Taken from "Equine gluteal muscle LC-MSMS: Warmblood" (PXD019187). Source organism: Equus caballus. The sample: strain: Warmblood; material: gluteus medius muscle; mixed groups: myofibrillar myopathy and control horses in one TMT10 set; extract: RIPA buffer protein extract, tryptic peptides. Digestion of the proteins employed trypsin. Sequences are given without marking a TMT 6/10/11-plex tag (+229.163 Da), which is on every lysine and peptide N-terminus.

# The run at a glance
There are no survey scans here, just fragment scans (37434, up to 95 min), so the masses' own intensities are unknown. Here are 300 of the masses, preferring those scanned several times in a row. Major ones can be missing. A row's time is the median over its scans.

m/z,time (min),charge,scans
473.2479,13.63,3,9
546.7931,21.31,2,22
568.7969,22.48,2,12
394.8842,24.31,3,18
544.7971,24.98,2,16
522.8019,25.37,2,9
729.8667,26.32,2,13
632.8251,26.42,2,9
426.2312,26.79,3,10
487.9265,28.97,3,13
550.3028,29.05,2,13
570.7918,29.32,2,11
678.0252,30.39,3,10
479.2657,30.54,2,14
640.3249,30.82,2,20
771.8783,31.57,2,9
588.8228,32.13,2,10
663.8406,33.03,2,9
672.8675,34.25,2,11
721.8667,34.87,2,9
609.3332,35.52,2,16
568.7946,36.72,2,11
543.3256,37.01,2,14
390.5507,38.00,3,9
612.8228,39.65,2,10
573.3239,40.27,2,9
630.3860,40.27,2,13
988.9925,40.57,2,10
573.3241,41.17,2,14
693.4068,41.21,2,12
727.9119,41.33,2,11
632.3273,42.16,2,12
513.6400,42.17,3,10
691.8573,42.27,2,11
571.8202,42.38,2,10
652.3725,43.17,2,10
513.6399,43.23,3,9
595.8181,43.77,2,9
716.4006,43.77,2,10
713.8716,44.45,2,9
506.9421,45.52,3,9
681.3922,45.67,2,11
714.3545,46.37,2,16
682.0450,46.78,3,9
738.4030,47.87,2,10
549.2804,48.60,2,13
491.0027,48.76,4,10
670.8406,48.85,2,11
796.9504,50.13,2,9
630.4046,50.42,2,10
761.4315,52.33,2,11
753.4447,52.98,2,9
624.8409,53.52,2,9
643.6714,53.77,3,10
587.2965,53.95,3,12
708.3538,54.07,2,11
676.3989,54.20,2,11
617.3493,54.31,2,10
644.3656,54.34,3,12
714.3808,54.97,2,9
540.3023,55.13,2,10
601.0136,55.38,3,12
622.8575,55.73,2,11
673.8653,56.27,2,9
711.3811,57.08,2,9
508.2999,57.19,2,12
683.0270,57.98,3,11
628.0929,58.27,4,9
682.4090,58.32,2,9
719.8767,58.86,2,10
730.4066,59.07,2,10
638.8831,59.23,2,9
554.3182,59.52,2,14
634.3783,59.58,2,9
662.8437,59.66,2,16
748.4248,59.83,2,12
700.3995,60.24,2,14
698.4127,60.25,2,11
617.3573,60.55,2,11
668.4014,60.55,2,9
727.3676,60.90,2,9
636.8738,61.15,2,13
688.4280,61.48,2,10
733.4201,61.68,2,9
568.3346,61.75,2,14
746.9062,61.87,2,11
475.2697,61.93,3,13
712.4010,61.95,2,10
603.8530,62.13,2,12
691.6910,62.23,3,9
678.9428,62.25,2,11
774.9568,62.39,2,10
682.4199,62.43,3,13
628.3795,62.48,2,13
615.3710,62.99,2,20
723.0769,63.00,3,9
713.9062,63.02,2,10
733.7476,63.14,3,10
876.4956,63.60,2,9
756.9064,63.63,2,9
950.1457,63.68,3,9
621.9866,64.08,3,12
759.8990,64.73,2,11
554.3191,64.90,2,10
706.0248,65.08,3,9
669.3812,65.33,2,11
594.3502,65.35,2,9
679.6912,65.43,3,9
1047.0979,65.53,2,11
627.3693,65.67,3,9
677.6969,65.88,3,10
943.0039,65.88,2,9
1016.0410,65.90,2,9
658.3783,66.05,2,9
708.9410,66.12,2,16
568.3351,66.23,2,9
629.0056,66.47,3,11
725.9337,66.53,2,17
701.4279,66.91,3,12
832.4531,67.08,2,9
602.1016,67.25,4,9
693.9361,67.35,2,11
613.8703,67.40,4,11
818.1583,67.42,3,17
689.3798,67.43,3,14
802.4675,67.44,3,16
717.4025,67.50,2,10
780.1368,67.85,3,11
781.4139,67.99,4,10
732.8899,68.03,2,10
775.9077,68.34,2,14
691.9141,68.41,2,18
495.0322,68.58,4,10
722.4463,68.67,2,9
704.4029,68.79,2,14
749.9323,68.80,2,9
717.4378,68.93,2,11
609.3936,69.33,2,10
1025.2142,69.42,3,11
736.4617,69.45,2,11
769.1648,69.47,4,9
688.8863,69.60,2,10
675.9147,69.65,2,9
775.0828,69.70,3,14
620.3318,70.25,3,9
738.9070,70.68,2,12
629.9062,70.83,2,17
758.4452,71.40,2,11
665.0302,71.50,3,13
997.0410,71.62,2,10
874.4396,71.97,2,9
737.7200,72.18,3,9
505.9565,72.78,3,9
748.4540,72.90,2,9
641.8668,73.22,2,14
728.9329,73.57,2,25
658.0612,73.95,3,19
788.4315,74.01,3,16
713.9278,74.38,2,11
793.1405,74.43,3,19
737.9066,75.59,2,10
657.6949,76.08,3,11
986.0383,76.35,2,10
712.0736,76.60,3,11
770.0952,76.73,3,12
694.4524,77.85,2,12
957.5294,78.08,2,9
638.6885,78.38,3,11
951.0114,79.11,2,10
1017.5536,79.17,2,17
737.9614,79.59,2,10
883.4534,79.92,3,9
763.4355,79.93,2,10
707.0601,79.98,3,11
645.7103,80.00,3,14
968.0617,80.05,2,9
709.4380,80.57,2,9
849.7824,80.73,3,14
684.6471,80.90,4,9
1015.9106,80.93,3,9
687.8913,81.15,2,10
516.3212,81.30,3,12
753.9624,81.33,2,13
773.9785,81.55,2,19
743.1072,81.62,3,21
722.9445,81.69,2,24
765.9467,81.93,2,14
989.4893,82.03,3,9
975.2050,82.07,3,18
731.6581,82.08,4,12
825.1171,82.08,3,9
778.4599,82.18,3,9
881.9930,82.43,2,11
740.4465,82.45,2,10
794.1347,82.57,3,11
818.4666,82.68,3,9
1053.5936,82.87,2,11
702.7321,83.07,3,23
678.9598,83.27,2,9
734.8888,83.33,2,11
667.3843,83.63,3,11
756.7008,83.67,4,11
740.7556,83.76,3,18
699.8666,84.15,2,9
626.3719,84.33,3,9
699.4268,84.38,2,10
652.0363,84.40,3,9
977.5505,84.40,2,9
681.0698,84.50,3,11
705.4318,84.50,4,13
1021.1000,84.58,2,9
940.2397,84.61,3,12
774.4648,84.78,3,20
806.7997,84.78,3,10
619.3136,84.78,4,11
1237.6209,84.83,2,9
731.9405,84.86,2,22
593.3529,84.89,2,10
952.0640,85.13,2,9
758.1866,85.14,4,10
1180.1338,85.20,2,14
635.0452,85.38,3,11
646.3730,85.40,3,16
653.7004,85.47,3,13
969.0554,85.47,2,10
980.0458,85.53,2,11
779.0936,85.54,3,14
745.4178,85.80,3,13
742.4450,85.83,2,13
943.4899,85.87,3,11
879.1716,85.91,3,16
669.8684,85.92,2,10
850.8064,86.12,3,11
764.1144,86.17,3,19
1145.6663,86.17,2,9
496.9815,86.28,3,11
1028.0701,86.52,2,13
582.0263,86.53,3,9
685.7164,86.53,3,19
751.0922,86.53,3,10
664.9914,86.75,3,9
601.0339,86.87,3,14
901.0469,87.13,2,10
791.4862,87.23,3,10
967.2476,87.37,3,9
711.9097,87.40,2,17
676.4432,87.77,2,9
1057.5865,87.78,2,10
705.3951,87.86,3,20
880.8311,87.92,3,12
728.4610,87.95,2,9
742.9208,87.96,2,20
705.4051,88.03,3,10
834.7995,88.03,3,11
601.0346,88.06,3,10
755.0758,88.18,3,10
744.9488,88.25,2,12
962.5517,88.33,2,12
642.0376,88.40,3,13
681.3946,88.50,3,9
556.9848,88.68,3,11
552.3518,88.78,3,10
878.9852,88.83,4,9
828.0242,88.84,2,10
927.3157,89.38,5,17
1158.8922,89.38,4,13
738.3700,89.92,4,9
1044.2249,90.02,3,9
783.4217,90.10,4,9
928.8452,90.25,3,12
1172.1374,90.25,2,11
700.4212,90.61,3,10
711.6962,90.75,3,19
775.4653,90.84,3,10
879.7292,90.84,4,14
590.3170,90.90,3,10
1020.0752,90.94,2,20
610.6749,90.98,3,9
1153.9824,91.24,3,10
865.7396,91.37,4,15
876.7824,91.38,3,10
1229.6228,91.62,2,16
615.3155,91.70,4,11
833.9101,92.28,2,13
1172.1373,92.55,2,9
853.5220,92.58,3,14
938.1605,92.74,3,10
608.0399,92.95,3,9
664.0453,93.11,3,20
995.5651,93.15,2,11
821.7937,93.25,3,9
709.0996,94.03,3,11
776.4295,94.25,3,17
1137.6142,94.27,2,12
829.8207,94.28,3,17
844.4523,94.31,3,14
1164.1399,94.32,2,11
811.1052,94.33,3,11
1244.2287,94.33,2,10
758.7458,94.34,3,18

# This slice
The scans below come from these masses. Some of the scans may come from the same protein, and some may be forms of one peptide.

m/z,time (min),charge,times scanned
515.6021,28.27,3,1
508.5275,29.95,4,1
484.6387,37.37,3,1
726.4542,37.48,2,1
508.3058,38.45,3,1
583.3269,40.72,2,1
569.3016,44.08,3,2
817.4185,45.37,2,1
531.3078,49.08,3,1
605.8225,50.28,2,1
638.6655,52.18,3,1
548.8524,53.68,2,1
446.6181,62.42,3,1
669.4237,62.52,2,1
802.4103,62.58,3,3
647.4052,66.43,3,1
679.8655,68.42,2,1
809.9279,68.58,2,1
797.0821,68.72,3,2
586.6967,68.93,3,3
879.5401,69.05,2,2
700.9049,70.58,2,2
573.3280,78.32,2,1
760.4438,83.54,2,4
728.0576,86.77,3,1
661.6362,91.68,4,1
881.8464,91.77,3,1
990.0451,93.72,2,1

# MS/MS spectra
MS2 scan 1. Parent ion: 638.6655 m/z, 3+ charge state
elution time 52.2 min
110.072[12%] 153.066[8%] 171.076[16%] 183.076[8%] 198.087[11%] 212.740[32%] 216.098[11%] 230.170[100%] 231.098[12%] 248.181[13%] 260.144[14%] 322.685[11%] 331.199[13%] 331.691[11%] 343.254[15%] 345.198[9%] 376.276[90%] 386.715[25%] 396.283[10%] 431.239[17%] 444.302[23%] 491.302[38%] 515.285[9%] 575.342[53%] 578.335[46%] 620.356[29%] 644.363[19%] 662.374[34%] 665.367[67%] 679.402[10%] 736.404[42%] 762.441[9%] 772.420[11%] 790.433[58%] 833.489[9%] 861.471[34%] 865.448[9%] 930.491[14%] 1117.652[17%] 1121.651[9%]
Interpreted peaks:
- y1, 376.28
- y2, 491.30
- y3, 578.34
- y4, 665.37
- y5, 736.40
- y6, 865.45
- b1, 343.25
- b2, 444.30
- b3, 575.34
- b4, 662.37
- b5, 790.43
- b6, 861.47
- b4-H2O, 644.36
- b5-H2O, 772.42
- b7-H2O, 930.49
- a5, 762.44
- SQ-H2O internal, 198.09
- SQ internal, 216.10
- TE internal, 231.10
- intact tag, 230.17
Ranked matches:
* LTMSQASTEASSDK: 0.99
Protein: Peptidyl arginine deiminase 2 (PADI2, F6ZCA4)

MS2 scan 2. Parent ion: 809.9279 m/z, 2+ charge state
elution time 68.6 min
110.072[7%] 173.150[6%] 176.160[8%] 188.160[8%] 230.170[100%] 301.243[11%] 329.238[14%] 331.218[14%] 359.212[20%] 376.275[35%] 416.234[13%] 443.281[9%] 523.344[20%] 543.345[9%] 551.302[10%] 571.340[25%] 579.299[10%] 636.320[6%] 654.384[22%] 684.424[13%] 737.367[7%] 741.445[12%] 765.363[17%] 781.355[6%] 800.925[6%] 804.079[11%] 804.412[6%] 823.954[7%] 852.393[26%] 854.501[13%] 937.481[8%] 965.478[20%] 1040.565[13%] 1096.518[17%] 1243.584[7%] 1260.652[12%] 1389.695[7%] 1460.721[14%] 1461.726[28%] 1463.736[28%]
Interpreted peaks:
- y1, 376.28
- y2, 523.34
- y3, 654.38
- y5, 854.50
- y7, 1040.57
- y9, 1260.65
- b1, 359.21
- b2, 416.23
- b3, 579.30
- b4, 636.32
- b5, 765.36
- b6, 852.39
- b7, 965.48
- b8, 1096.52
- b9, 1243.58
- a1, 331.22
- a3, 551.30
- a5, 737.37
- a7, 937.48
- p-H2O^2, 800.93
- intact tag, 230.17
Ranked matches:
* EGYGESIMFK: 0.99
Protein: Peptidyl arginine deiminase 2 (PADI2, F6ZCA4)

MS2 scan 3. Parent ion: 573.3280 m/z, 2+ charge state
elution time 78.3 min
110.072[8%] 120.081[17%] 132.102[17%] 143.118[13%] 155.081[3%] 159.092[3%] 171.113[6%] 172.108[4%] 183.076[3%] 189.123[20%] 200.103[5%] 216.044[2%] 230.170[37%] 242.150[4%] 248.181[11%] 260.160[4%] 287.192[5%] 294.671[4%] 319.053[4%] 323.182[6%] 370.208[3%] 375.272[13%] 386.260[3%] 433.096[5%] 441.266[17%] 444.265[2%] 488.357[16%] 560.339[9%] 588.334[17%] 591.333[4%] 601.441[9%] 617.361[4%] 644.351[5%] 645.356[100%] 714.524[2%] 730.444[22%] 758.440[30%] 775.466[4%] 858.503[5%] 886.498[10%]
Interpreted peaks:
- y1, 132.10
- y2, 189.12
- y3, 260.16
- b1, 287.19
- b3, 441.27
- b4, 588.33
- b5, 645.36
- b6, 758.44
- b7, 886.50
- y2-H2O, 171.11
- y3-H2O, 242.15
- y4-H2O, 370.21
- a4, 560.34
- a5, 617.36
- a6, 730.44
- a7, 858.50
- PG internal, 155.08
- QA-CO internal, 172.11
- QA internal, 200.10
- Imm-F, 120.08
- intact tag, 230.17
Ranked matches:
* GPGFGLQAGL: 0.99
Protein: NADH dehydrogenase [ubiquinone] flavoprotein 2, mitochondrial (NDUFV2, A0A9L0RXB1)

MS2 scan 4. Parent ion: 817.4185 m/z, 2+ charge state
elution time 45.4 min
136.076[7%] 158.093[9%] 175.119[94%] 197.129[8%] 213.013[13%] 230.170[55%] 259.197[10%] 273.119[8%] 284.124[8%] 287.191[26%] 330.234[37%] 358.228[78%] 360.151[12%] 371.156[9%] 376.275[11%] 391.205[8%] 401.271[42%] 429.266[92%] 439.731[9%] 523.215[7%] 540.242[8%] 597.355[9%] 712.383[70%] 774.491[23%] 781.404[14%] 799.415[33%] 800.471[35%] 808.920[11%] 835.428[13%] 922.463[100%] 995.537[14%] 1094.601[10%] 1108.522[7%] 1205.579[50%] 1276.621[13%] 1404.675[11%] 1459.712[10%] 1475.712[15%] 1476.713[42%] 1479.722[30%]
Interpreted peaks:
- y1, 175.12
- y4, 540.24
- y7, 835.43
- y8, 922.46
- y10, 1108.52
- y11, 1205.58
- y12, 1276.62
- b1, 287.19
- b2, 358.23
- b3, 429.27
- b5, 597.36
- b6, 712.38
- b7, 799.42
- b9, 995.54
- b10, 1094.60
- y1-NH3, 158.09
- y2-NH3, 273.12
- y3-NH3, 360.15
- y4-NH3, 523.22
- b7-H2O, 781.40
- a1, 259.20
- a2, 330.23
- a3, 401.27
- PV internal, 197.13
- PAD internal, 284.12
- PADS internal, 371.16
- Imm-Y, 136.08
- intact tag, 230.17
Ranked matches:
* GAAPADSPVVYSDR: 0.99
Protein: LIM and cysteine-rich domains protein 1 (LMCD1, F7DQB9)

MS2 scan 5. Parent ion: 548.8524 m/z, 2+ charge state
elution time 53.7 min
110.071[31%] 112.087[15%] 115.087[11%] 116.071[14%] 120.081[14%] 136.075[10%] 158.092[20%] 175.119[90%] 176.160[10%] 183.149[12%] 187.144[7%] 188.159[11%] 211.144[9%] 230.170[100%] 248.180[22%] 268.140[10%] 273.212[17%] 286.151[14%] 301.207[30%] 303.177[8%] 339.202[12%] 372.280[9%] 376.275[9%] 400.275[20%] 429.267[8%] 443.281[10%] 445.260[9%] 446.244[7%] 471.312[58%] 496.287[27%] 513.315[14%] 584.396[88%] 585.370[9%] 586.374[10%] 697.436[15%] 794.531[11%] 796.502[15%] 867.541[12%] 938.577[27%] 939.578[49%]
Interpreted peaks:
- y1, 175.12
- y2, 303.18
- y4, 513.32
- y6, 697.44
- y7, 796.50
- b1, 301.21
- b2, 400.28
- b3, 471.31
- b4, 584.40
- b6, 794.53
- y1-NH3, 158.09
- y2-NH3, 286.15
- y4-NH3, 496.29
- a1, 273.21
- a2, 372.28
- LP-CO internal, 183.15
- LP internal, 211.14
- PLQ internal, 339.20
- Imm-R-NH3, 112.09
- intact tag, 230.17
Ranked matches:
* AVALPLQR: 0.99
Protein: Integrin alpha-6 (ITGA6, A0A5F5PUR0)

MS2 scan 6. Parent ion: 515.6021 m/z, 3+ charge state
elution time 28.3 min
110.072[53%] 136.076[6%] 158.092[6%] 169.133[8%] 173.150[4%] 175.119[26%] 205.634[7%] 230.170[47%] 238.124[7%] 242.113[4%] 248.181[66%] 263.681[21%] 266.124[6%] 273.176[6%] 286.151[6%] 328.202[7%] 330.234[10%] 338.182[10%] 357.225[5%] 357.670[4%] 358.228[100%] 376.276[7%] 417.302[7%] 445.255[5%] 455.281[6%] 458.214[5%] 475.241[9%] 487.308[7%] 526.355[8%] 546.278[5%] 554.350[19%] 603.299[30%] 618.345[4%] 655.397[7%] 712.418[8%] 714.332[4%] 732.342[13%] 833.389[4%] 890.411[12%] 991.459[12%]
Interpreted peaks:
- y1, 175.12
- y2, 338.18
- y3, 475.24
- y3^2, 238.12
- y4, 546.28
- y5, 603.30
- y6, 732.34
- y7, 833.39
- y8, 890.41
- y9, 991.46
- b1, 358.23
- b2, 455.28
- b3, 554.35
- b4, 655.40
- b5, 712.42
- y1-NH3, 158.09
- y3-NH3, 458.21
- y6-H2O, 714.33
- y6-H2O^2, 357.67
- a1, 330.23
- a3, 526.36
- GAH internal, 266.12
- Imm-H, 110.07
- Imm-Y, 136.08
- intact tag, 230.17
Ranked matches:
* QPVTGTEGAHYR: 0.99
Protein: LIM and cysteine-rich domains protein 1 (LMCD1, F7DQB9)

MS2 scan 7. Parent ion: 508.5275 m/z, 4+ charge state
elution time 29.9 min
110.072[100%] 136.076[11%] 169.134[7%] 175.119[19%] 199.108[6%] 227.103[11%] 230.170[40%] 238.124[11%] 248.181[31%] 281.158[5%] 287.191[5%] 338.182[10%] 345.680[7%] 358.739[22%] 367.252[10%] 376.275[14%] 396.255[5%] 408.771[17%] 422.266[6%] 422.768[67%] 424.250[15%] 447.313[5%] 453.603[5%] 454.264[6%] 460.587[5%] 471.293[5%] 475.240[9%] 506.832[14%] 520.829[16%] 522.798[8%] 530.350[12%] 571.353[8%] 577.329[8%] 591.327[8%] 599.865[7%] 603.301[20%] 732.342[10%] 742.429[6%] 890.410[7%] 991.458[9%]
Relative to scan 6, this peptide measures about 486.30 Da heavier. Shared peaks include that scan's y1, y2, y3, y3^2, y5, y6, y8 and y9.
Interpreted peaks:
- y1, 175.12
- y2, 338.18
- y3, 475.24
- y3^2, 238.12
- y5, 603.30
- y6, 732.34
- y8, 890.41
- y9, 991.46
- b2^2, 358.74
- b3^2, 422.77
- b4^2, 471.29
- b5^2, 520.83
- b6^2, 571.35
- b7^2, 599.87
- Imm-H, 110.07
- Imm-Y, 136.08
- intact tag, 230.17
Ranked matches:
* EKQPVTGTEGAHYR: 0.99
Protein: LIM and cysteine-rich domains protein 1 (LMCD1, F7DQB9)

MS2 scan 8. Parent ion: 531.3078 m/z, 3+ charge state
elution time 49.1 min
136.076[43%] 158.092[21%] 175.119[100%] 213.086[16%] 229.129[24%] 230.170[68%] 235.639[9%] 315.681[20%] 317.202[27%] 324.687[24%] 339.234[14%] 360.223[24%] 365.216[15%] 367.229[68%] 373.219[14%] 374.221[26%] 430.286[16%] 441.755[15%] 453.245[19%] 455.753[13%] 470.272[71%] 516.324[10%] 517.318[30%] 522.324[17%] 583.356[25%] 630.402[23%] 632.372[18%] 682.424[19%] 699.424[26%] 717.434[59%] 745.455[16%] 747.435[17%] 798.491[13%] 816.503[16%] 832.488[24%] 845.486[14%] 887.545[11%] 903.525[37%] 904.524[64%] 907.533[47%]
Interpreted peaks:
- y1, 175.12
- y3, 373.22
- y4, 470.27
- y4^2, 235.64
- y5, 583.36
- y6, 682.42
- y7, 845.49
- b1, 367.23
- b4^2, 324.69
- b5, 747.44
- b5^2, 374.22
- b6^2, 455.75
- y1-NH3, 158.09
- y4-NH3, 453.25
- b4-H2O^2, 315.68
- b5-H2O^2, 365.22
- a1, 339.23
- Imm-Y, 136.08
- intact tag, 230.17
Ranked matches:
* HPPSVYVLPPTR: 0.99
Protein: Ig mu chain C region (IGHM, A0A3Q2H908)
Looks chimeric with: SISISVAR, charge 2, m/z 531.33; its peaks: b2 430.29, b3 517.32, b4 630.40, y6 632.37, b5 717.43, y7 745.46, b6 816.50, b7 887.55

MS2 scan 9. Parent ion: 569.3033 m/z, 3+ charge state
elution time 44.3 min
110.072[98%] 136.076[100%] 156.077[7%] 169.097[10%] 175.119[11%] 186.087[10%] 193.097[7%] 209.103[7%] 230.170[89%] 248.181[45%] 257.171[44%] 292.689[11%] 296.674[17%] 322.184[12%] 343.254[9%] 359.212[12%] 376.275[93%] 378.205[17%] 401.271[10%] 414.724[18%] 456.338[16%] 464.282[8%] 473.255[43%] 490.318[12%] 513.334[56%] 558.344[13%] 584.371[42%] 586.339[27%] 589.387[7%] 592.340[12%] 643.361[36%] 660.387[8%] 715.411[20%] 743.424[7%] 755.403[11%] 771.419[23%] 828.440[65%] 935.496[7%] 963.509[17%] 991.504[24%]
Interpreted peaks:
- y1, 376.28
- y2, 513.33
- y2^2, 257.17
- y3, 584.37
- y3^2, 292.69
- y4, 715.41
- y6, 935.50
- b1, 359.21
- b2, 473.26
- b3, 586.34
- b4, 643.36
- b5, 771.42
- b6, 828.44
- b7, 991.50
- a3, 558.34
- a5, 743.42
- a7, 963.51
- GQ internal, 186.09
- AH internal, 209.10
- Imm-H, 110.07
- Imm-Y, 136.08
- intact tag, 230.17
Ranked matches:
* ENLGQGYMAHK: 0.99
Protein: Epoxide hydrolase 1 (EPHX1, A0A9L0TSG4)

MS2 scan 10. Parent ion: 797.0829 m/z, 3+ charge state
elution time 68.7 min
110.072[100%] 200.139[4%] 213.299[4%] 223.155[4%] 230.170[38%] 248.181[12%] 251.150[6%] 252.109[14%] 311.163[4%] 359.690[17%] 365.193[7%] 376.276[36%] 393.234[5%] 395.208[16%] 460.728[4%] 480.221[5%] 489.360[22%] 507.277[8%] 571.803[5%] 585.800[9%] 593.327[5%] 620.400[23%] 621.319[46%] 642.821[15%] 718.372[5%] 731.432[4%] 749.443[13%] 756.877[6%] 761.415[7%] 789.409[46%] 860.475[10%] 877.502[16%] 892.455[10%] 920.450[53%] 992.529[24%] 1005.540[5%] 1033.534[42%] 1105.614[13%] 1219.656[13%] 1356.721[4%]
Interpreted peaks:
- y1, 376.28
- y2, 489.36
- y3, 620.40
- y4, 749.44
- y5, 877.50
- y6, 992.53
- y7, 1105.61
- y8, 1219.66
- y9, 1356.72
- b1, 393.23
- b2, 507.28
- b3, 621.32
- b4, 718.37
- b5, 789.41
- b6, 920.45
- b7, 1033.53
- b8^2, 585.80
- b9^2, 642.82
- b11^2, 756.88
- y4-H2O, 731.43
- y5-NH3, 860.48
- a3, 593.33
- a5, 761.42
- a6, 892.46
- a7, 1005.54
- LH-CO internal, 223.16
- LH internal, 251.15
- HN internal, 252.11
- LHN internal, 365.19
- HNID internal, 480.22
- Imm-H, 110.07
- intact tag, 230.17
Ranked matches:
* YNNPAMLHNIDQEMLK: 0.99
Protein: COP9 signalosome complex subunit 3 (COPS3, F6U5X2)

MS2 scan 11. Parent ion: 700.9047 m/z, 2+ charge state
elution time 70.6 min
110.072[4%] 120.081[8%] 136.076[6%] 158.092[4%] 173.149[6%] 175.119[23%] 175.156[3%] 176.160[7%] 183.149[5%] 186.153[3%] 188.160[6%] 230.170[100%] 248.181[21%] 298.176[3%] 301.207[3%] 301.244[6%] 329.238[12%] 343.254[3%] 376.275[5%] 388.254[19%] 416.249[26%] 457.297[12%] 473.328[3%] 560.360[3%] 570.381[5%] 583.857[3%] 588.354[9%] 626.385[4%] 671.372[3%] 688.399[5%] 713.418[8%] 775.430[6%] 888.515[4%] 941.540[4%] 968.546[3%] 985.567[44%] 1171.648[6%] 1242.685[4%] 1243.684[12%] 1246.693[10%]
Interpreted peaks:
- y1, 175.12
- y6, 688.40
- y7, 775.43
- y8, 888.52
- y9, 985.57
- b1, 416.25
- b3, 626.39
- b4, 713.42
- y1-NH3, 158.09
- y6-NH3, 671.37
- y9-NH3, 968.55
- a1, 388.25
- PLS internal, 298.18
- intact tag, 230.17
Ranked matches:
* WPLSPTTTLR: 0.99
Protein: Peptidyl arginine deiminase 2 (PADI2, F6ZCA4)

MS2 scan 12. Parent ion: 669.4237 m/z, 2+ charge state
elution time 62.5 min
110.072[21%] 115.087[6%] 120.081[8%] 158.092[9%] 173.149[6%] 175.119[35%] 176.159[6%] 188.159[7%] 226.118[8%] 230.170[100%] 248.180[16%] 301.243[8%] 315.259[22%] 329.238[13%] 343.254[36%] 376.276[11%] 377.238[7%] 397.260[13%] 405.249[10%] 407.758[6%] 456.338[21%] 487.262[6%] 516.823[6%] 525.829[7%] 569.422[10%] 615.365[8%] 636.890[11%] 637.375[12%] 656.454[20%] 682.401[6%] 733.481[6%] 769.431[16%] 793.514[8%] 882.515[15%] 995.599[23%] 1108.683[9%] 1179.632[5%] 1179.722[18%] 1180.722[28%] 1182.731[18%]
Interpreted peaks:
- y1, 175.12
- y6, 682.40
- y7, 769.43
- y8, 882.52
- y9, 995.60
- b1, 343.25
- b2, 456.34
- b3, 569.42
- b4, 656.45
- b5, 793.51
- b5^2, 397.26
- b8^2, 525.83
- y1-NH3, 158.09
- b8-H2O^2, 516.82
- a1, 315.26
- Imm-H, 110.07
- intact tag, 230.17
Ranked matches:
* LLISHLSGIR: 0.99
Protein: Serine beta-lactamase-like protein LACTB, mitochondrial (TPM1, A0A5F5PL31)

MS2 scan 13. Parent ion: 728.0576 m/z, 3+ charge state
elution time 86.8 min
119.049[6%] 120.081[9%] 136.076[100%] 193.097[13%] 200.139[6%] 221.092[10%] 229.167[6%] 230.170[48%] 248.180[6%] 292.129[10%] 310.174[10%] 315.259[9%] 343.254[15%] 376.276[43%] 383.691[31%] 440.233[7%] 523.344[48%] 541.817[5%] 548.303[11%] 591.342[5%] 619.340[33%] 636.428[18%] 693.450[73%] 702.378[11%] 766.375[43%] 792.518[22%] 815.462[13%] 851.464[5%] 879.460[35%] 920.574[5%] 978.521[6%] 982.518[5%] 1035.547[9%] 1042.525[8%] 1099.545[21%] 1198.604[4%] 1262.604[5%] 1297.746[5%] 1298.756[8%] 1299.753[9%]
Interpreted peaks:
- y1, 376.28
- y2, 523.34
- y3, 636.43
- y4, 693.45
- y5, 792.52
- y6, 920.57
- b3, 548.30
- b4, 619.34
- b5, 766.38
- b6, 879.46
- b7, 1042.53
- b8, 1099.55
- b9, 1262.60
- b5-CH4SO, 702.38
- b6-CH4SO, 815.46
- b7-CH4SO, 978.52
- b8-CH4SO, 1035.55
- b9-CH4SO, 1198.60
- a4, 591.34
- a6, 851.46
- YG-CO internal, 193.10
- YG internal, 221.09
- YQ internal, 292.13
- Imm-F, 120.08
- Imm-Y, 136.08
- intact tag, 230.17
Ranked matches:
* FGNAM(ox)LYGYQVGLFK: 0.99
Protein: Serine beta-lactamase-like protein LACTB, mitochondrial (TPM1, A0A5F5PL31)

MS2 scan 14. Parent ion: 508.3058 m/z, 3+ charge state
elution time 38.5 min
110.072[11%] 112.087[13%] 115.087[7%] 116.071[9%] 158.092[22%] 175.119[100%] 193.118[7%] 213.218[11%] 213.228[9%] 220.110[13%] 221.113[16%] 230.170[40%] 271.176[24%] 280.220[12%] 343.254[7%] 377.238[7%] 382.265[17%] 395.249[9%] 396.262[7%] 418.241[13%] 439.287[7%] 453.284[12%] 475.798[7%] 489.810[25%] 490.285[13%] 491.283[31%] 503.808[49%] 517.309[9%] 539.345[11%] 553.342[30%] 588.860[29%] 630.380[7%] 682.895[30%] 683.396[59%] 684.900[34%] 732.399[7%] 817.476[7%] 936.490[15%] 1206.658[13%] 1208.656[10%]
Interpreted peaks:
- y1, 175.12
- y4, 418.24
- y5, 517.31
- y7, 732.40
- y9, 936.49
- b3^2, 396.26
- b4^2, 453.28
- b5^2, 503.81
- b6^2, 553.34
- b7^2, 588.86
- y1-NH3, 158.09
- b8-H2O^2, 630.38
- Imm-R-NH3, 112.09
- intact tag, 230.17
Ranked matches:
* KGFNTVATAR: 0.99
Protein: Epoxide hydrolase 1 (EPHX1, A0A9L0TSG4)

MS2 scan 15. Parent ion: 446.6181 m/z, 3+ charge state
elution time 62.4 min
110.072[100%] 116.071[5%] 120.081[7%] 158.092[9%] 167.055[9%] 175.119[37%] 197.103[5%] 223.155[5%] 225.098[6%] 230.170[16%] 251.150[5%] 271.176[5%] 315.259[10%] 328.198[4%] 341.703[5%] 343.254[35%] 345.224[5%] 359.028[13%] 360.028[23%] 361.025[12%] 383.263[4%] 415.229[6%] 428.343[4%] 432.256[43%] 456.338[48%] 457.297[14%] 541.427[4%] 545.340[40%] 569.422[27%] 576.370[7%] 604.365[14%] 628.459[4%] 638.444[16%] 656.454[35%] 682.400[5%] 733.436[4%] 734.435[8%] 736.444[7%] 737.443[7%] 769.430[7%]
Same neutral mass as scan 12, in a different charge state and at about the same time. Recurring here: scan 12's b1, b2, b3, b4, y1, y6 and y7.
Interpreted peaks:
- y1, 175.12
- y3, 345.22
- y4, 432.26
- y5, 545.34
- y6, 682.40
- y6^2, 341.70
- y7, 769.43
- b1, 343.25
- b2, 456.34
- b3, 569.42
- b4, 656.45
- y1-NH3, 158.09
- y2-NH3, 271.18
- y3-NH3, 328.20
- y4-NH3, 415.23
- b4-H2O, 638.44
- a1, 315.26
- a2, 428.34
- a3, 541.43
- a4, 628.46
- SH-CO internal, 197.10
- HL-CO internal, 223.16
- SH internal, 225.10
- HL internal, 251.15
- Imm-H, 110.07
- intact tag, 230.17
Ranked matches:
* LLISHLSGIR: 0.99
Protein: Serine beta-lactamase-like protein LACTB, mitochondrial (TPM1, A0A5F5PL31)

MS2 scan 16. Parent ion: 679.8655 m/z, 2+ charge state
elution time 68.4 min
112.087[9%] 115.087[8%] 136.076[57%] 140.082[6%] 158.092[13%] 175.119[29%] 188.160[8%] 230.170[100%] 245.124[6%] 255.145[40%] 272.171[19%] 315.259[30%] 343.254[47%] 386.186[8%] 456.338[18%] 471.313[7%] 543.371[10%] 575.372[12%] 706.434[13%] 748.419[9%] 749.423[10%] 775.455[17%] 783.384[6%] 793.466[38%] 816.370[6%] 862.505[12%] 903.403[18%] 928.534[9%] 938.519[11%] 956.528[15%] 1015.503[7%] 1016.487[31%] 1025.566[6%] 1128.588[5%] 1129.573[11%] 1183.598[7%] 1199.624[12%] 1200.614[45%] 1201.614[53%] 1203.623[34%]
Interpreted peaks:
- y1, 175.12
- y2, 272.17
- y6, 816.37
- y7, 903.40
- y8, 1016.49
- b1, 343.25
- b2, 456.34
- b3, 543.37
- b4, 706.43
- b5, 793.47
- b6, 956.53
- y1-NH3, 158.09
- y2-NH3, 255.15
- y3-NH3, 386.19
- b5-H2O, 775.46
- b6-H2O, 938.52
- a1, 315.26
- a6, 928.53
- Imm-R-NH3, 112.09
- Imm-Y, 136.08
- intact tag, 230.17
Ranked matches:
* LISYSYMPR: 0.99
Protein: Epoxide hydrolase 1 (EPHX1, A0A9L0TSG4)

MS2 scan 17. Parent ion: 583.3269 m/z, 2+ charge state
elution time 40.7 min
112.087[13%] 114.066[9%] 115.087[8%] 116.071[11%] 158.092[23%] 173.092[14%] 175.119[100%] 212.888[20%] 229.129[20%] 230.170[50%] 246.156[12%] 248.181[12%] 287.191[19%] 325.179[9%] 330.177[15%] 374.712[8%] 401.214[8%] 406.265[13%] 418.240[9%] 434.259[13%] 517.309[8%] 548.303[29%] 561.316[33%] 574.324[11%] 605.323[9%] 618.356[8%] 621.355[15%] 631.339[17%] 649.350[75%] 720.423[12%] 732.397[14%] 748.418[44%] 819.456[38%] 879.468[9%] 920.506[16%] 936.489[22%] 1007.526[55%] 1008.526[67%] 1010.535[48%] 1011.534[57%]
Compared with scan 14, this peptide measures about 357.26 Da lighter. Recurring here: that scan's y1, y4, y5 and y7.
Interpreted peaks:
- y1, 175.12
- y2, 246.16
- y4, 418.24
- y5, 517.31
- y6, 618.36
- y7, 732.40
- y8, 879.47
- b1, 287.19
- b2, 434.26
- b3, 548.30
- b4, 649.35
- b5, 748.42
- b6, 819.46
- b7, 920.51
- y1-NH3, 158.09
- y2-NH3, 229.13
- y3-NH3, 330.18
- y4-NH3, 401.21
- b4-H2O, 631.34
- a2, 406.27
- a4, 621.36
- a5, 720.42
- p-H2O^2, 574.32
- AT internal, 173.09
- Imm-R-NH3, 112.09
- intact tag, 230.17
Ranked matches:
* GFNTVATAR: 0.99
Protein: Epoxide hydrolase 1 (EPHX1, A0A9L0TSG4)

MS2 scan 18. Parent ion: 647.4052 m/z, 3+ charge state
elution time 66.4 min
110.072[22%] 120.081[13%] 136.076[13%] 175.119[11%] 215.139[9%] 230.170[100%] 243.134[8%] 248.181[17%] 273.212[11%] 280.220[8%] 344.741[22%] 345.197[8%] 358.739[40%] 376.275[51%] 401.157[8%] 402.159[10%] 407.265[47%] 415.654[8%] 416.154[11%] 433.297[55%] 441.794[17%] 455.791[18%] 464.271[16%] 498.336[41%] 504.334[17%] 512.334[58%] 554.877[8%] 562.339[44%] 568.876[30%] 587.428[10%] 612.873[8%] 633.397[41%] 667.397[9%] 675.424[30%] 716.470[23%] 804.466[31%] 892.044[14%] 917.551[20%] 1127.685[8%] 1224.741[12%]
Interpreted peaks:
- y1, 376.28
- y2, 433.30
- y3, 562.34
- y4, 675.42
- y5, 804.47
- y6, 917.55
- y8, 1127.69
- y9, 1224.74
- y9^2, 612.87
- b1, 587.43
- b2, 716.47
- b2^2, 358.74
- b3^2, 407.27
- b4^2, 455.79
- b5^2, 512.33
- b6^2, 568.88
- b7^2, 633.40
- LE-CO internal, 215.14
- LE internal, 243.13
- intact tag, 230.17
Ranked matches:
* KEPPLLELEGK: 0.99
Protein: Adenylyl cyclase-associated protein (A0A9L0R5P4)

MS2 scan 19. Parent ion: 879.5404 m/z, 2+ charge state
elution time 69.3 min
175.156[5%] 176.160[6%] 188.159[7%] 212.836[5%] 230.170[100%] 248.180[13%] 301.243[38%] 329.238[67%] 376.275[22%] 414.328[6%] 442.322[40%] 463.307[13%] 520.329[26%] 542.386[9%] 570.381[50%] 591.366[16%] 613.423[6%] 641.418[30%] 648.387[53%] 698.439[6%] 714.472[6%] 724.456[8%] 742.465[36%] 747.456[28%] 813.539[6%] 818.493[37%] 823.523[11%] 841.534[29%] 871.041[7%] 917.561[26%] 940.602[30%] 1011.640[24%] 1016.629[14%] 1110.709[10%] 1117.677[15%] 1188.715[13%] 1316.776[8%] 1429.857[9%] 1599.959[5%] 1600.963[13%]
Interpreted peaks:
- y1, 376.28
- y2, 463.31
- y3, 520.33
- y4, 591.37
- y5, 648.39
- y6, 747.46
- y7, 818.49
- y8, 917.56
- y9, 1016.63
- y10, 1117.68
- y11, 1188.72
- y12, 1316.78
- y13, 1429.86
- b1, 329.24
- b2, 442.32
- b3, 570.38
- b4, 641.42
- b5, 742.47
- b6, 841.53
- b7, 940.60
- b8, 1011.64
- b9, 1110.71
- b5-H2O, 724.46
- b6-H2O, 823.52
- a1, 301.24
- a2, 414.33
- a3, 542.39
- a4, 613.42
- a5, 714.47
- a6, 813.54
- p-NH3^2, 871.04
- intact tag, 230.17
Ranked matches:
* VLQATVVAVGAGSK: 0.99
Protein: 10 kDa heat shock protein, mitochondrial (HSPE1, A0A9L0SWR6)

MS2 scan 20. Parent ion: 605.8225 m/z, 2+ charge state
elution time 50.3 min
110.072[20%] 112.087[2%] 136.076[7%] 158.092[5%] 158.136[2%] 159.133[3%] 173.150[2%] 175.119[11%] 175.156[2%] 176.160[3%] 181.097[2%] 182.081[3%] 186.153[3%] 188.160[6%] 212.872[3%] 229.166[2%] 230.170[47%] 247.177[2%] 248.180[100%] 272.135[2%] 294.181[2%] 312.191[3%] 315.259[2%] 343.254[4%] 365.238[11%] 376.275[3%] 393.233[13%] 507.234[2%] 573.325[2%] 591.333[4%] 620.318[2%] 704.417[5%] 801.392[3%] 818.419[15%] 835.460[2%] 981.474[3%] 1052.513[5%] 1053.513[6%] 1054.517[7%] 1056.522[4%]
Interpreted peaks:
- y1, 175.12
- y4, 507.23
- y5, 620.32
- y7, 818.42
- b1, 393.23
- b3, 591.33
- b4, 704.42
- b5, 835.46
- y1-NH3, 158.09
- y2-NH3, 272.14
- y7-NH3, 801.39
- b3-H2O, 573.33
- a1, 365.24
- PTL-H2O internal, 294.18
- PTL internal, 312.19
- Imm-R-NH3, 112.09
- Imm-Y, 136.08
- intact tag, 230.17
Ranked matches:
* YPTLMSNR: 0.99
Protein: Phosphatidylcholine transfer protein (PCTP, A0A5F5PRJ2)

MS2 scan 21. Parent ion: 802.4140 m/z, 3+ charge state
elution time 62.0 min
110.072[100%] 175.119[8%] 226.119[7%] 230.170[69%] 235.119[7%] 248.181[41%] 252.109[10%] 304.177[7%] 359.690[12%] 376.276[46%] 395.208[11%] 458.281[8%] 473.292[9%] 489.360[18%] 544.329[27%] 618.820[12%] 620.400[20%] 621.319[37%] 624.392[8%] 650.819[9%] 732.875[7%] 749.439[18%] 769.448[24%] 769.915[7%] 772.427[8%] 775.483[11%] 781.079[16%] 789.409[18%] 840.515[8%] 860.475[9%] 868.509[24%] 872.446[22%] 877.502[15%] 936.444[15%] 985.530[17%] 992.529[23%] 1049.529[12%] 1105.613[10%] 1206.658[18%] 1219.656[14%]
Compared with scan 10, the neutral mass is about 15.99 Da heavier. Shared peaks include that scan's y1, y2, y3, y4, y5, y6, y7 and y8. Moved by the same mass, divided by the ion's charge: scan 10's b6 to 936.44, b7 to 1049.53, b9^2 to 650.82.
Interpreted peaks:
- y1, 376.28
- y2, 489.36
- y3, 620.40
- y4, 749.44
- y5, 877.50
- y6, 992.53
- y7, 1105.61
- y8, 1219.66
- b3, 621.32
- b5, 789.41
- b6, 936.44
- b7, 1049.53
- b9^2, 650.82
- y5-NH3, 860.48
- b6-CH4SO, 872.45
- b7-CH4SO, 985.53
- p-CH4SO^3, 781.08
- HN internal, 252.11
- Imm-H, 110.07
- intact tag, 230.17
Ranked matches:
* YNNPAM(ox)LHNIDQEMLK: 0.99
Protein: COP9 signalosome complex subunit 3 (COPS3, F6U5X2)
Looks chimeric with: ATAAPAGVPPHPQDLEFTK, charge 3, m/z 802.44; its peaks: b3 473.29, b4 544.33, y3 624.39, b7 769.45, b8 868.51, y8 1206.66

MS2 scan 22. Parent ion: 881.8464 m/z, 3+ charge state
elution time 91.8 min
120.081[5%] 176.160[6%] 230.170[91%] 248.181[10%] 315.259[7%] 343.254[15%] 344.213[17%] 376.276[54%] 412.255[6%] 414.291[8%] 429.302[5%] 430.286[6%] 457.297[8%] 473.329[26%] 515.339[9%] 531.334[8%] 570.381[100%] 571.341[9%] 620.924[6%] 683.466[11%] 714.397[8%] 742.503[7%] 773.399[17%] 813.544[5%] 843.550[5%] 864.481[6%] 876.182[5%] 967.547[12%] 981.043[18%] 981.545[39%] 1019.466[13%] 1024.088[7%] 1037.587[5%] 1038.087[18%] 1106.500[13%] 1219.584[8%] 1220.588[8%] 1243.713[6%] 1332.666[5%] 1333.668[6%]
Interpreted peaks:
- y1, 376.28
- y2, 473.33
- y3, 570.38
- y4, 683.47
- y7^2, 620.92
- b1, 344.21
- b2, 457.30
- b3, 571.34
- b5, 773.40
- b7, 1019.47
- b8, 1106.50
- b9, 1219.58
- b10, 1332.67
- b14^2, 981.04
- b15^2, 1037.59
- a2, 429.30
- p-NH3^3, 876.18
- intact tag, 230.17
- b14^2 M+1, 981.55
- b9 M+1, 1220.59
- b10 M+1, 1333.67
Ranked matches:
* NLNSDMDSILASLKIPPK: 0.99
Protein: Trifunctional enzyme subunit alpha, mitochondrial (HADHA, A0A9L0R7T0)

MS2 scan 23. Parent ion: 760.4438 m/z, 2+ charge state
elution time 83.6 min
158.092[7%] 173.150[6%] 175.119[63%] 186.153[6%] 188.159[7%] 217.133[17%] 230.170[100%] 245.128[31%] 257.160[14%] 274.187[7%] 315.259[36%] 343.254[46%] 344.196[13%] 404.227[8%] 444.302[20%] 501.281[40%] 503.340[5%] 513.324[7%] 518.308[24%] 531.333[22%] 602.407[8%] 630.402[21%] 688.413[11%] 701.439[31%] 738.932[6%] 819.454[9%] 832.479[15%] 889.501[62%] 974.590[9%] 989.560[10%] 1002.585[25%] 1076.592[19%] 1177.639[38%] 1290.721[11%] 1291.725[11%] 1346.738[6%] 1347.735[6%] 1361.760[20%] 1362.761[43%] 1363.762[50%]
Interpreted peaks:
- y1, 175.12
- y2, 274.19
- y4, 518.31
- y6, 688.41
- y7, 819.45
- y9, 989.56
- y10, 1076.59
- y11, 1177.64
- b1, 343.25
- b2, 444.30
- b3, 531.33
- b4, 630.40
- b5, 701.44
- b6, 832.48
- b7, 889.50
- b8, 1002.59
- y1-NH3, 158.09
- y2-NH3, 257.16
- y3-NH3, 404.23
- y4-NH3, 501.28
- b3-H2O, 513.32
- a1, 315.26
- a3, 503.34
- a4, 602.41
- a8, 974.59
- PF-CO internal, 217.13
- PF internal, 245.13
- PFV internal, 344.20
- intact tag, 230.17
Ranked matches:
* LTSVAMGIPFVR: 0.99
Protein: Trifunctional enzyme subunit alpha, mitochondrial (HADHA, A0A9L0R7T0)

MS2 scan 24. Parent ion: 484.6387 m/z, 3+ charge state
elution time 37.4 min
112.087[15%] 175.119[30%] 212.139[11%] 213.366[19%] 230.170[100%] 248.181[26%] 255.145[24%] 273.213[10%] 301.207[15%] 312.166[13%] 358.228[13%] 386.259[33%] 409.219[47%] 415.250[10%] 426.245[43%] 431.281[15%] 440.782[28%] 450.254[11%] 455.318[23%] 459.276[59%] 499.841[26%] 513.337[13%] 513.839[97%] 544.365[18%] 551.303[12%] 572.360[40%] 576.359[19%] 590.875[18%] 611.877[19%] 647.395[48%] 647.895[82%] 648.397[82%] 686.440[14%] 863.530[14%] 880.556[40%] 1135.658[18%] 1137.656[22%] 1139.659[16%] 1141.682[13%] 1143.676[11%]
Interpreted peaks:
- y1, 175.12
- y4, 426.25
- y6, 880.56
- y6^2, 440.78
- y9^2, 576.36
- b1, 301.21
- b2, 358.23
- b3, 459.28
- b4, 572.36
- b6^2, 513.84
- b8^2, 590.88
- y2-NH3, 255.15
- y3-NH3, 312.17
- y4-NH3, 409.22
- y6-NH3, 863.53
- a1, 273.21
- a3, 431.28
- a4, 544.37
- PK internal, 455.32
- Imm-R-NH3, 112.09
- intact tag, 230.17
Ranked matches:
* AGTIPKPGPR: 0.99
Protein: NADH dehydrogenase [ubiquinone] flavoprotein 2, mitochondrial (NDUFV2, A0A9L0RXB1)

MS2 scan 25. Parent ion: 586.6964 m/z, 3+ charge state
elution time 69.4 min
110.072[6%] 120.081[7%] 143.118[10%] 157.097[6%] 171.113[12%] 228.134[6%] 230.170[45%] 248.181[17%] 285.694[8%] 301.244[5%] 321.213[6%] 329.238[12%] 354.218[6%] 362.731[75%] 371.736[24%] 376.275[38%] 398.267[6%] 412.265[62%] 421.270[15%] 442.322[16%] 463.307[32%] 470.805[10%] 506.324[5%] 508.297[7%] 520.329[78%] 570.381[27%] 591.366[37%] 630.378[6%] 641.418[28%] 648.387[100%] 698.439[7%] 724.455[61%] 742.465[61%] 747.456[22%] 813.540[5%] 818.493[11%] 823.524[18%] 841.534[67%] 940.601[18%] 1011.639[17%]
The same neutral mass as scan 19, in a different charge state and at about the same time. Recurring here: scan 19's b8, y1, y2, y3, y4, y5, y6 and y7.
Interpreted peaks:
- y1, 376.28
- y2, 463.31
- y3, 520.33
- y4, 591.37
- y5, 648.39
- y6, 747.46
- y7, 818.49
- b1, 329.24
- b2, 442.32
- b3, 570.38
- b4, 641.42
- b5, 742.47
- b6, 841.53
- b7, 940.60
- b8, 1011.64
- y5-H2O, 630.38
- b5-H2O, 724.46
- b6-H2O, 823.52
- a1, 301.24
- a6, 813.54
- VA-CO internal, 143.12
- VG internal, 157.10
- VA internal, 171.11
- AVG internal, 228.13
- intact tag, 230.17
Ranked matches:
* VLQATVVAVGAGSK: 0.99
Protein: 10 kDa heat shock protein, mitochondrial (HSPE1, A0A9L0SWR6)

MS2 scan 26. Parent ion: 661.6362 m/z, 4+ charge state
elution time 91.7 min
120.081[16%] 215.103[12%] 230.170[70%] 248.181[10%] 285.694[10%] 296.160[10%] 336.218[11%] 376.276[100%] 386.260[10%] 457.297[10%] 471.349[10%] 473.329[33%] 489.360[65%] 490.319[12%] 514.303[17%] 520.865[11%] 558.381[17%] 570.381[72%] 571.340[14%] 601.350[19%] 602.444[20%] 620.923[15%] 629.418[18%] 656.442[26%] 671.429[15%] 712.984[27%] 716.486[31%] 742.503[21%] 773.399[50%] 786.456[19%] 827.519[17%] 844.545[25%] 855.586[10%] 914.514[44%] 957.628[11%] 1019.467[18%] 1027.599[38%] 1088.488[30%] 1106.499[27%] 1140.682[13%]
Same neutral mass as scan 22, at another charge and at about the same time. Shared peaks include scan 22's b3, b5, b7, b8, y1, y2, y3 and y7^2.
Interpreted peaks:
- y1, 376.28
- y2, 473.33
- y3, 570.38
- y3^2, 285.69
- y5^2, 520.87
- y7^2, 620.92
- y8^2, 656.44
- y9^2, 712.98
- b2, 457.30
- b3, 571.34
- b5, 773.40
- b7, 1019.47
- b8, 1106.50
- b8-H2O, 1088.49
- LK internal, 471.35
- SLK internal, 558.38
- ASLK internal, 629.42
- intact tag, 230.17
Ranked matches:
* NLNSDMDSILASLKIPPK: 0.99
Protein: Trifunctional enzyme subunit alpha, mitochondrial (HADHA, A0A9L0R7T0)

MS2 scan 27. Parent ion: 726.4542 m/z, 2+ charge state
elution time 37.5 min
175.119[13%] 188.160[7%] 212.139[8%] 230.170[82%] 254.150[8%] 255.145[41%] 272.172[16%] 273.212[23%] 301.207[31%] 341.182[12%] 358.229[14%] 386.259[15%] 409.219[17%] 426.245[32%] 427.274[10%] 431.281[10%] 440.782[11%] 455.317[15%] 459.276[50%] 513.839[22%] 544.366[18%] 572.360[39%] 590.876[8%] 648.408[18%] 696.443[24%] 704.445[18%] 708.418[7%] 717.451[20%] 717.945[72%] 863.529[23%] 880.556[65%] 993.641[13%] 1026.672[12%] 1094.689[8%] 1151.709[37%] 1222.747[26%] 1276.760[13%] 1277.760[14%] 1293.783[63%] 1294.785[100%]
The same neutral mass as scan 24, in a different charge state and at about the same time. Recurring here: scan 24's b3, b4, b6^2, b8^2, y1, y4, y6 and y6^2.
Interpreted peaks:
- y1, 175.12
- y2, 272.17
- y4, 426.25
- y6, 880.56
- y6^2, 440.78
- y7, 993.64
- y8, 1094.69
- y9, 1151.71
- b1, 301.21
- b2, 358.23
- b3, 459.28
- b4, 572.36
- b6, 1026.67
- b6^2, 513.84
- b8^2, 590.88
- y2-NH3, 255.15
- y4-NH3, 409.22
- y6-NH3, 863.53
- a1, 273.21
- a3, 431.28
- a4, 544.37
- p-H2O^2, 717.45
- p-NH3^2, 717.95
- PK internal, 455.32
- intact tag, 230.17
Ranked matches:
* AGTIPKPGPR: 0.99
Protein: NADH dehydrogenase [ubiquinone] flavoprotein 2, mitochondrial (NDUFV2, A0A9L0RXB1)

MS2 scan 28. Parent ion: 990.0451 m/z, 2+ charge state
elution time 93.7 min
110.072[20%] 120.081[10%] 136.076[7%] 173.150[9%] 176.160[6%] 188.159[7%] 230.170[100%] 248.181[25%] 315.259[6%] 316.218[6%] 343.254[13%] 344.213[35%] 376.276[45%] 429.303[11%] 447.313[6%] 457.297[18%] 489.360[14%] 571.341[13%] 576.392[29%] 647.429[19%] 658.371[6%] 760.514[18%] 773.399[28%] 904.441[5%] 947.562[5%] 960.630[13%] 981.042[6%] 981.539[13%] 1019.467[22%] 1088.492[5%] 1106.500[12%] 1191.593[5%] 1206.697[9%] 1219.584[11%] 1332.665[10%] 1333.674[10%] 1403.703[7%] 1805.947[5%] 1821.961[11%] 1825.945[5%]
Against scan 26, the neutral mass is about 664.44 Da lighter. Recurring here: that scan's b2, b3, b5, b7, b8 and y1.
Interpreted peaks:
- y1, 376.28
- y2, 489.36
- y3, 576.39
- y4, 647.43
- y5, 760.51
- y7, 960.63
- y9, 1206.70
- b1, 344.21
- b2, 457.30
- b3, 571.34
- b4, 658.37
- b5, 773.40
- b6, 904.44
- b7, 1019.47
- b8, 1106.50
- b9, 1219.58
- b10, 1332.67
- b11, 1403.70
- b8-H2O, 1088.49
- a1, 316.22
- a2, 429.30
- a9, 1191.59
- p-H2O^2, 981.04
- p-NH3^2, 981.54
- intact tag, 230.17
- b10 M+1, 1333.67
Ranked matches:
* NLNSDMDSILASLK: 0.99
Protein: Trifunctional enzyme subunit alpha, mitochondrial (HADHA, A0A9L0R7T0)

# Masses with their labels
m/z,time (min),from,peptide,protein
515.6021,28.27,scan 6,QPVTGTEGAHYR,LMCD1
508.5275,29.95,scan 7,EKQPVTGTEGAHYR,LMCD1
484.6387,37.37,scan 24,AGTIPKPGPR,NDUFV2
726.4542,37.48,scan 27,AGTIPKPGPR,NDUFV2
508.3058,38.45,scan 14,KGFNTVATAR,EPHX1
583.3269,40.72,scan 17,GFNTVATAR,EPHX1
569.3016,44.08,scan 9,ENLGQGYMAHK,EPHX1
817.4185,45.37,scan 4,GAAPADSPVVYSDR,LMCD1
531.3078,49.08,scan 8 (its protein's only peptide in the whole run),HPPSVYVLPPTR,IGHM (rests on one peptide)
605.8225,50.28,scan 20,YPTLMSNR,PCTP
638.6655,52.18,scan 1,LTMSQASTEASSDK,PADI2
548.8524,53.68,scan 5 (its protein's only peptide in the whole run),AVALPLQR,ITGA6 (rests on one peptide)
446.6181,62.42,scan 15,LLISHLSGIR,TPM1
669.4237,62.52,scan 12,LLISHLSGIR,TPM1
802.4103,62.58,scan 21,YNNPAM(ox)LHNIDQEMLK,COPS3
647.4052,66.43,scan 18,KEPPLLELEGK,Adenylyl cyclase-associated protein (A0A9L0R5P4)
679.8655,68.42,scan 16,LISYSYMPR,EPHX1
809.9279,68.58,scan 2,EGYGESIMFK,PADI2
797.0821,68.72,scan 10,YNNPAMLHNIDQEMLK,COPS3
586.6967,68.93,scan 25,VLQATVVAVGAGSK,HSPE1
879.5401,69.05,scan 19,VLQATVVAVGAGSK,HSPE1
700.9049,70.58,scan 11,WPLSPTTTLR,PADI2
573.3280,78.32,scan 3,GPGFGLQAGL,NDUFV2
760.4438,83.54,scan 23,LTSVAMGIPFVR,HADHA
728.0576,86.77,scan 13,FGNAM(ox)LYGYQVGLFK,TPM1
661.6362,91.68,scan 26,NLNSDMDSILASLKIPPK,HADHA
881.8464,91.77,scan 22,NLNSDMDSILASLKIPPK,HADHA
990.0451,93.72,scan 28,NLNSDMDSILASLK,HADHA

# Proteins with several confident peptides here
- Scans 1, 2 and 11: 3 peptides of Peptidyl arginine deiminase 2 (PADI2, F6ZCA4). These scans cover residues 69-92 and 507-516 of its 612 residues.
- Scans 3, 24 and 27: 2 peptides of NADH dehydrogenase [ubiquinone] flavoprotein 2, mitochondrial (NDUFV2, A0A9L0RXB1). These scans cover residues 225-234 and 255-264 of its 264 residues.
- Scans 4, 6 and 7: 3 peptides of LIM and cysteine-rich domains protein 1 (LMCD1, F7DQB9). These scans cover residues 150-163 and 256-269 of its 373 residues.
- Scans 9, 14, 16 and 17: 4 peptides of Epoxide hydrolase 1 (EPHX1, A0A9L0TSG4). These scans cover residues 300-309, 479-489 and 523-531 of its 558 residues.
- Scans 12, 13 and 15: 2 peptides of Serine beta-lactamase-like protein LACTB, mitochondrial (TPM1, A0A5F5PL31). These scans cover residues 214-223 and 417-431 of its 556 residues.
- Scans 22, 23, 26 and 28: 3 peptides of Trifunctional enzyme subunit alpha, mitochondrial (HADHA, A0A9L0R7T0). These scans cover residues 253-264 and 632-649 of its 748 residues.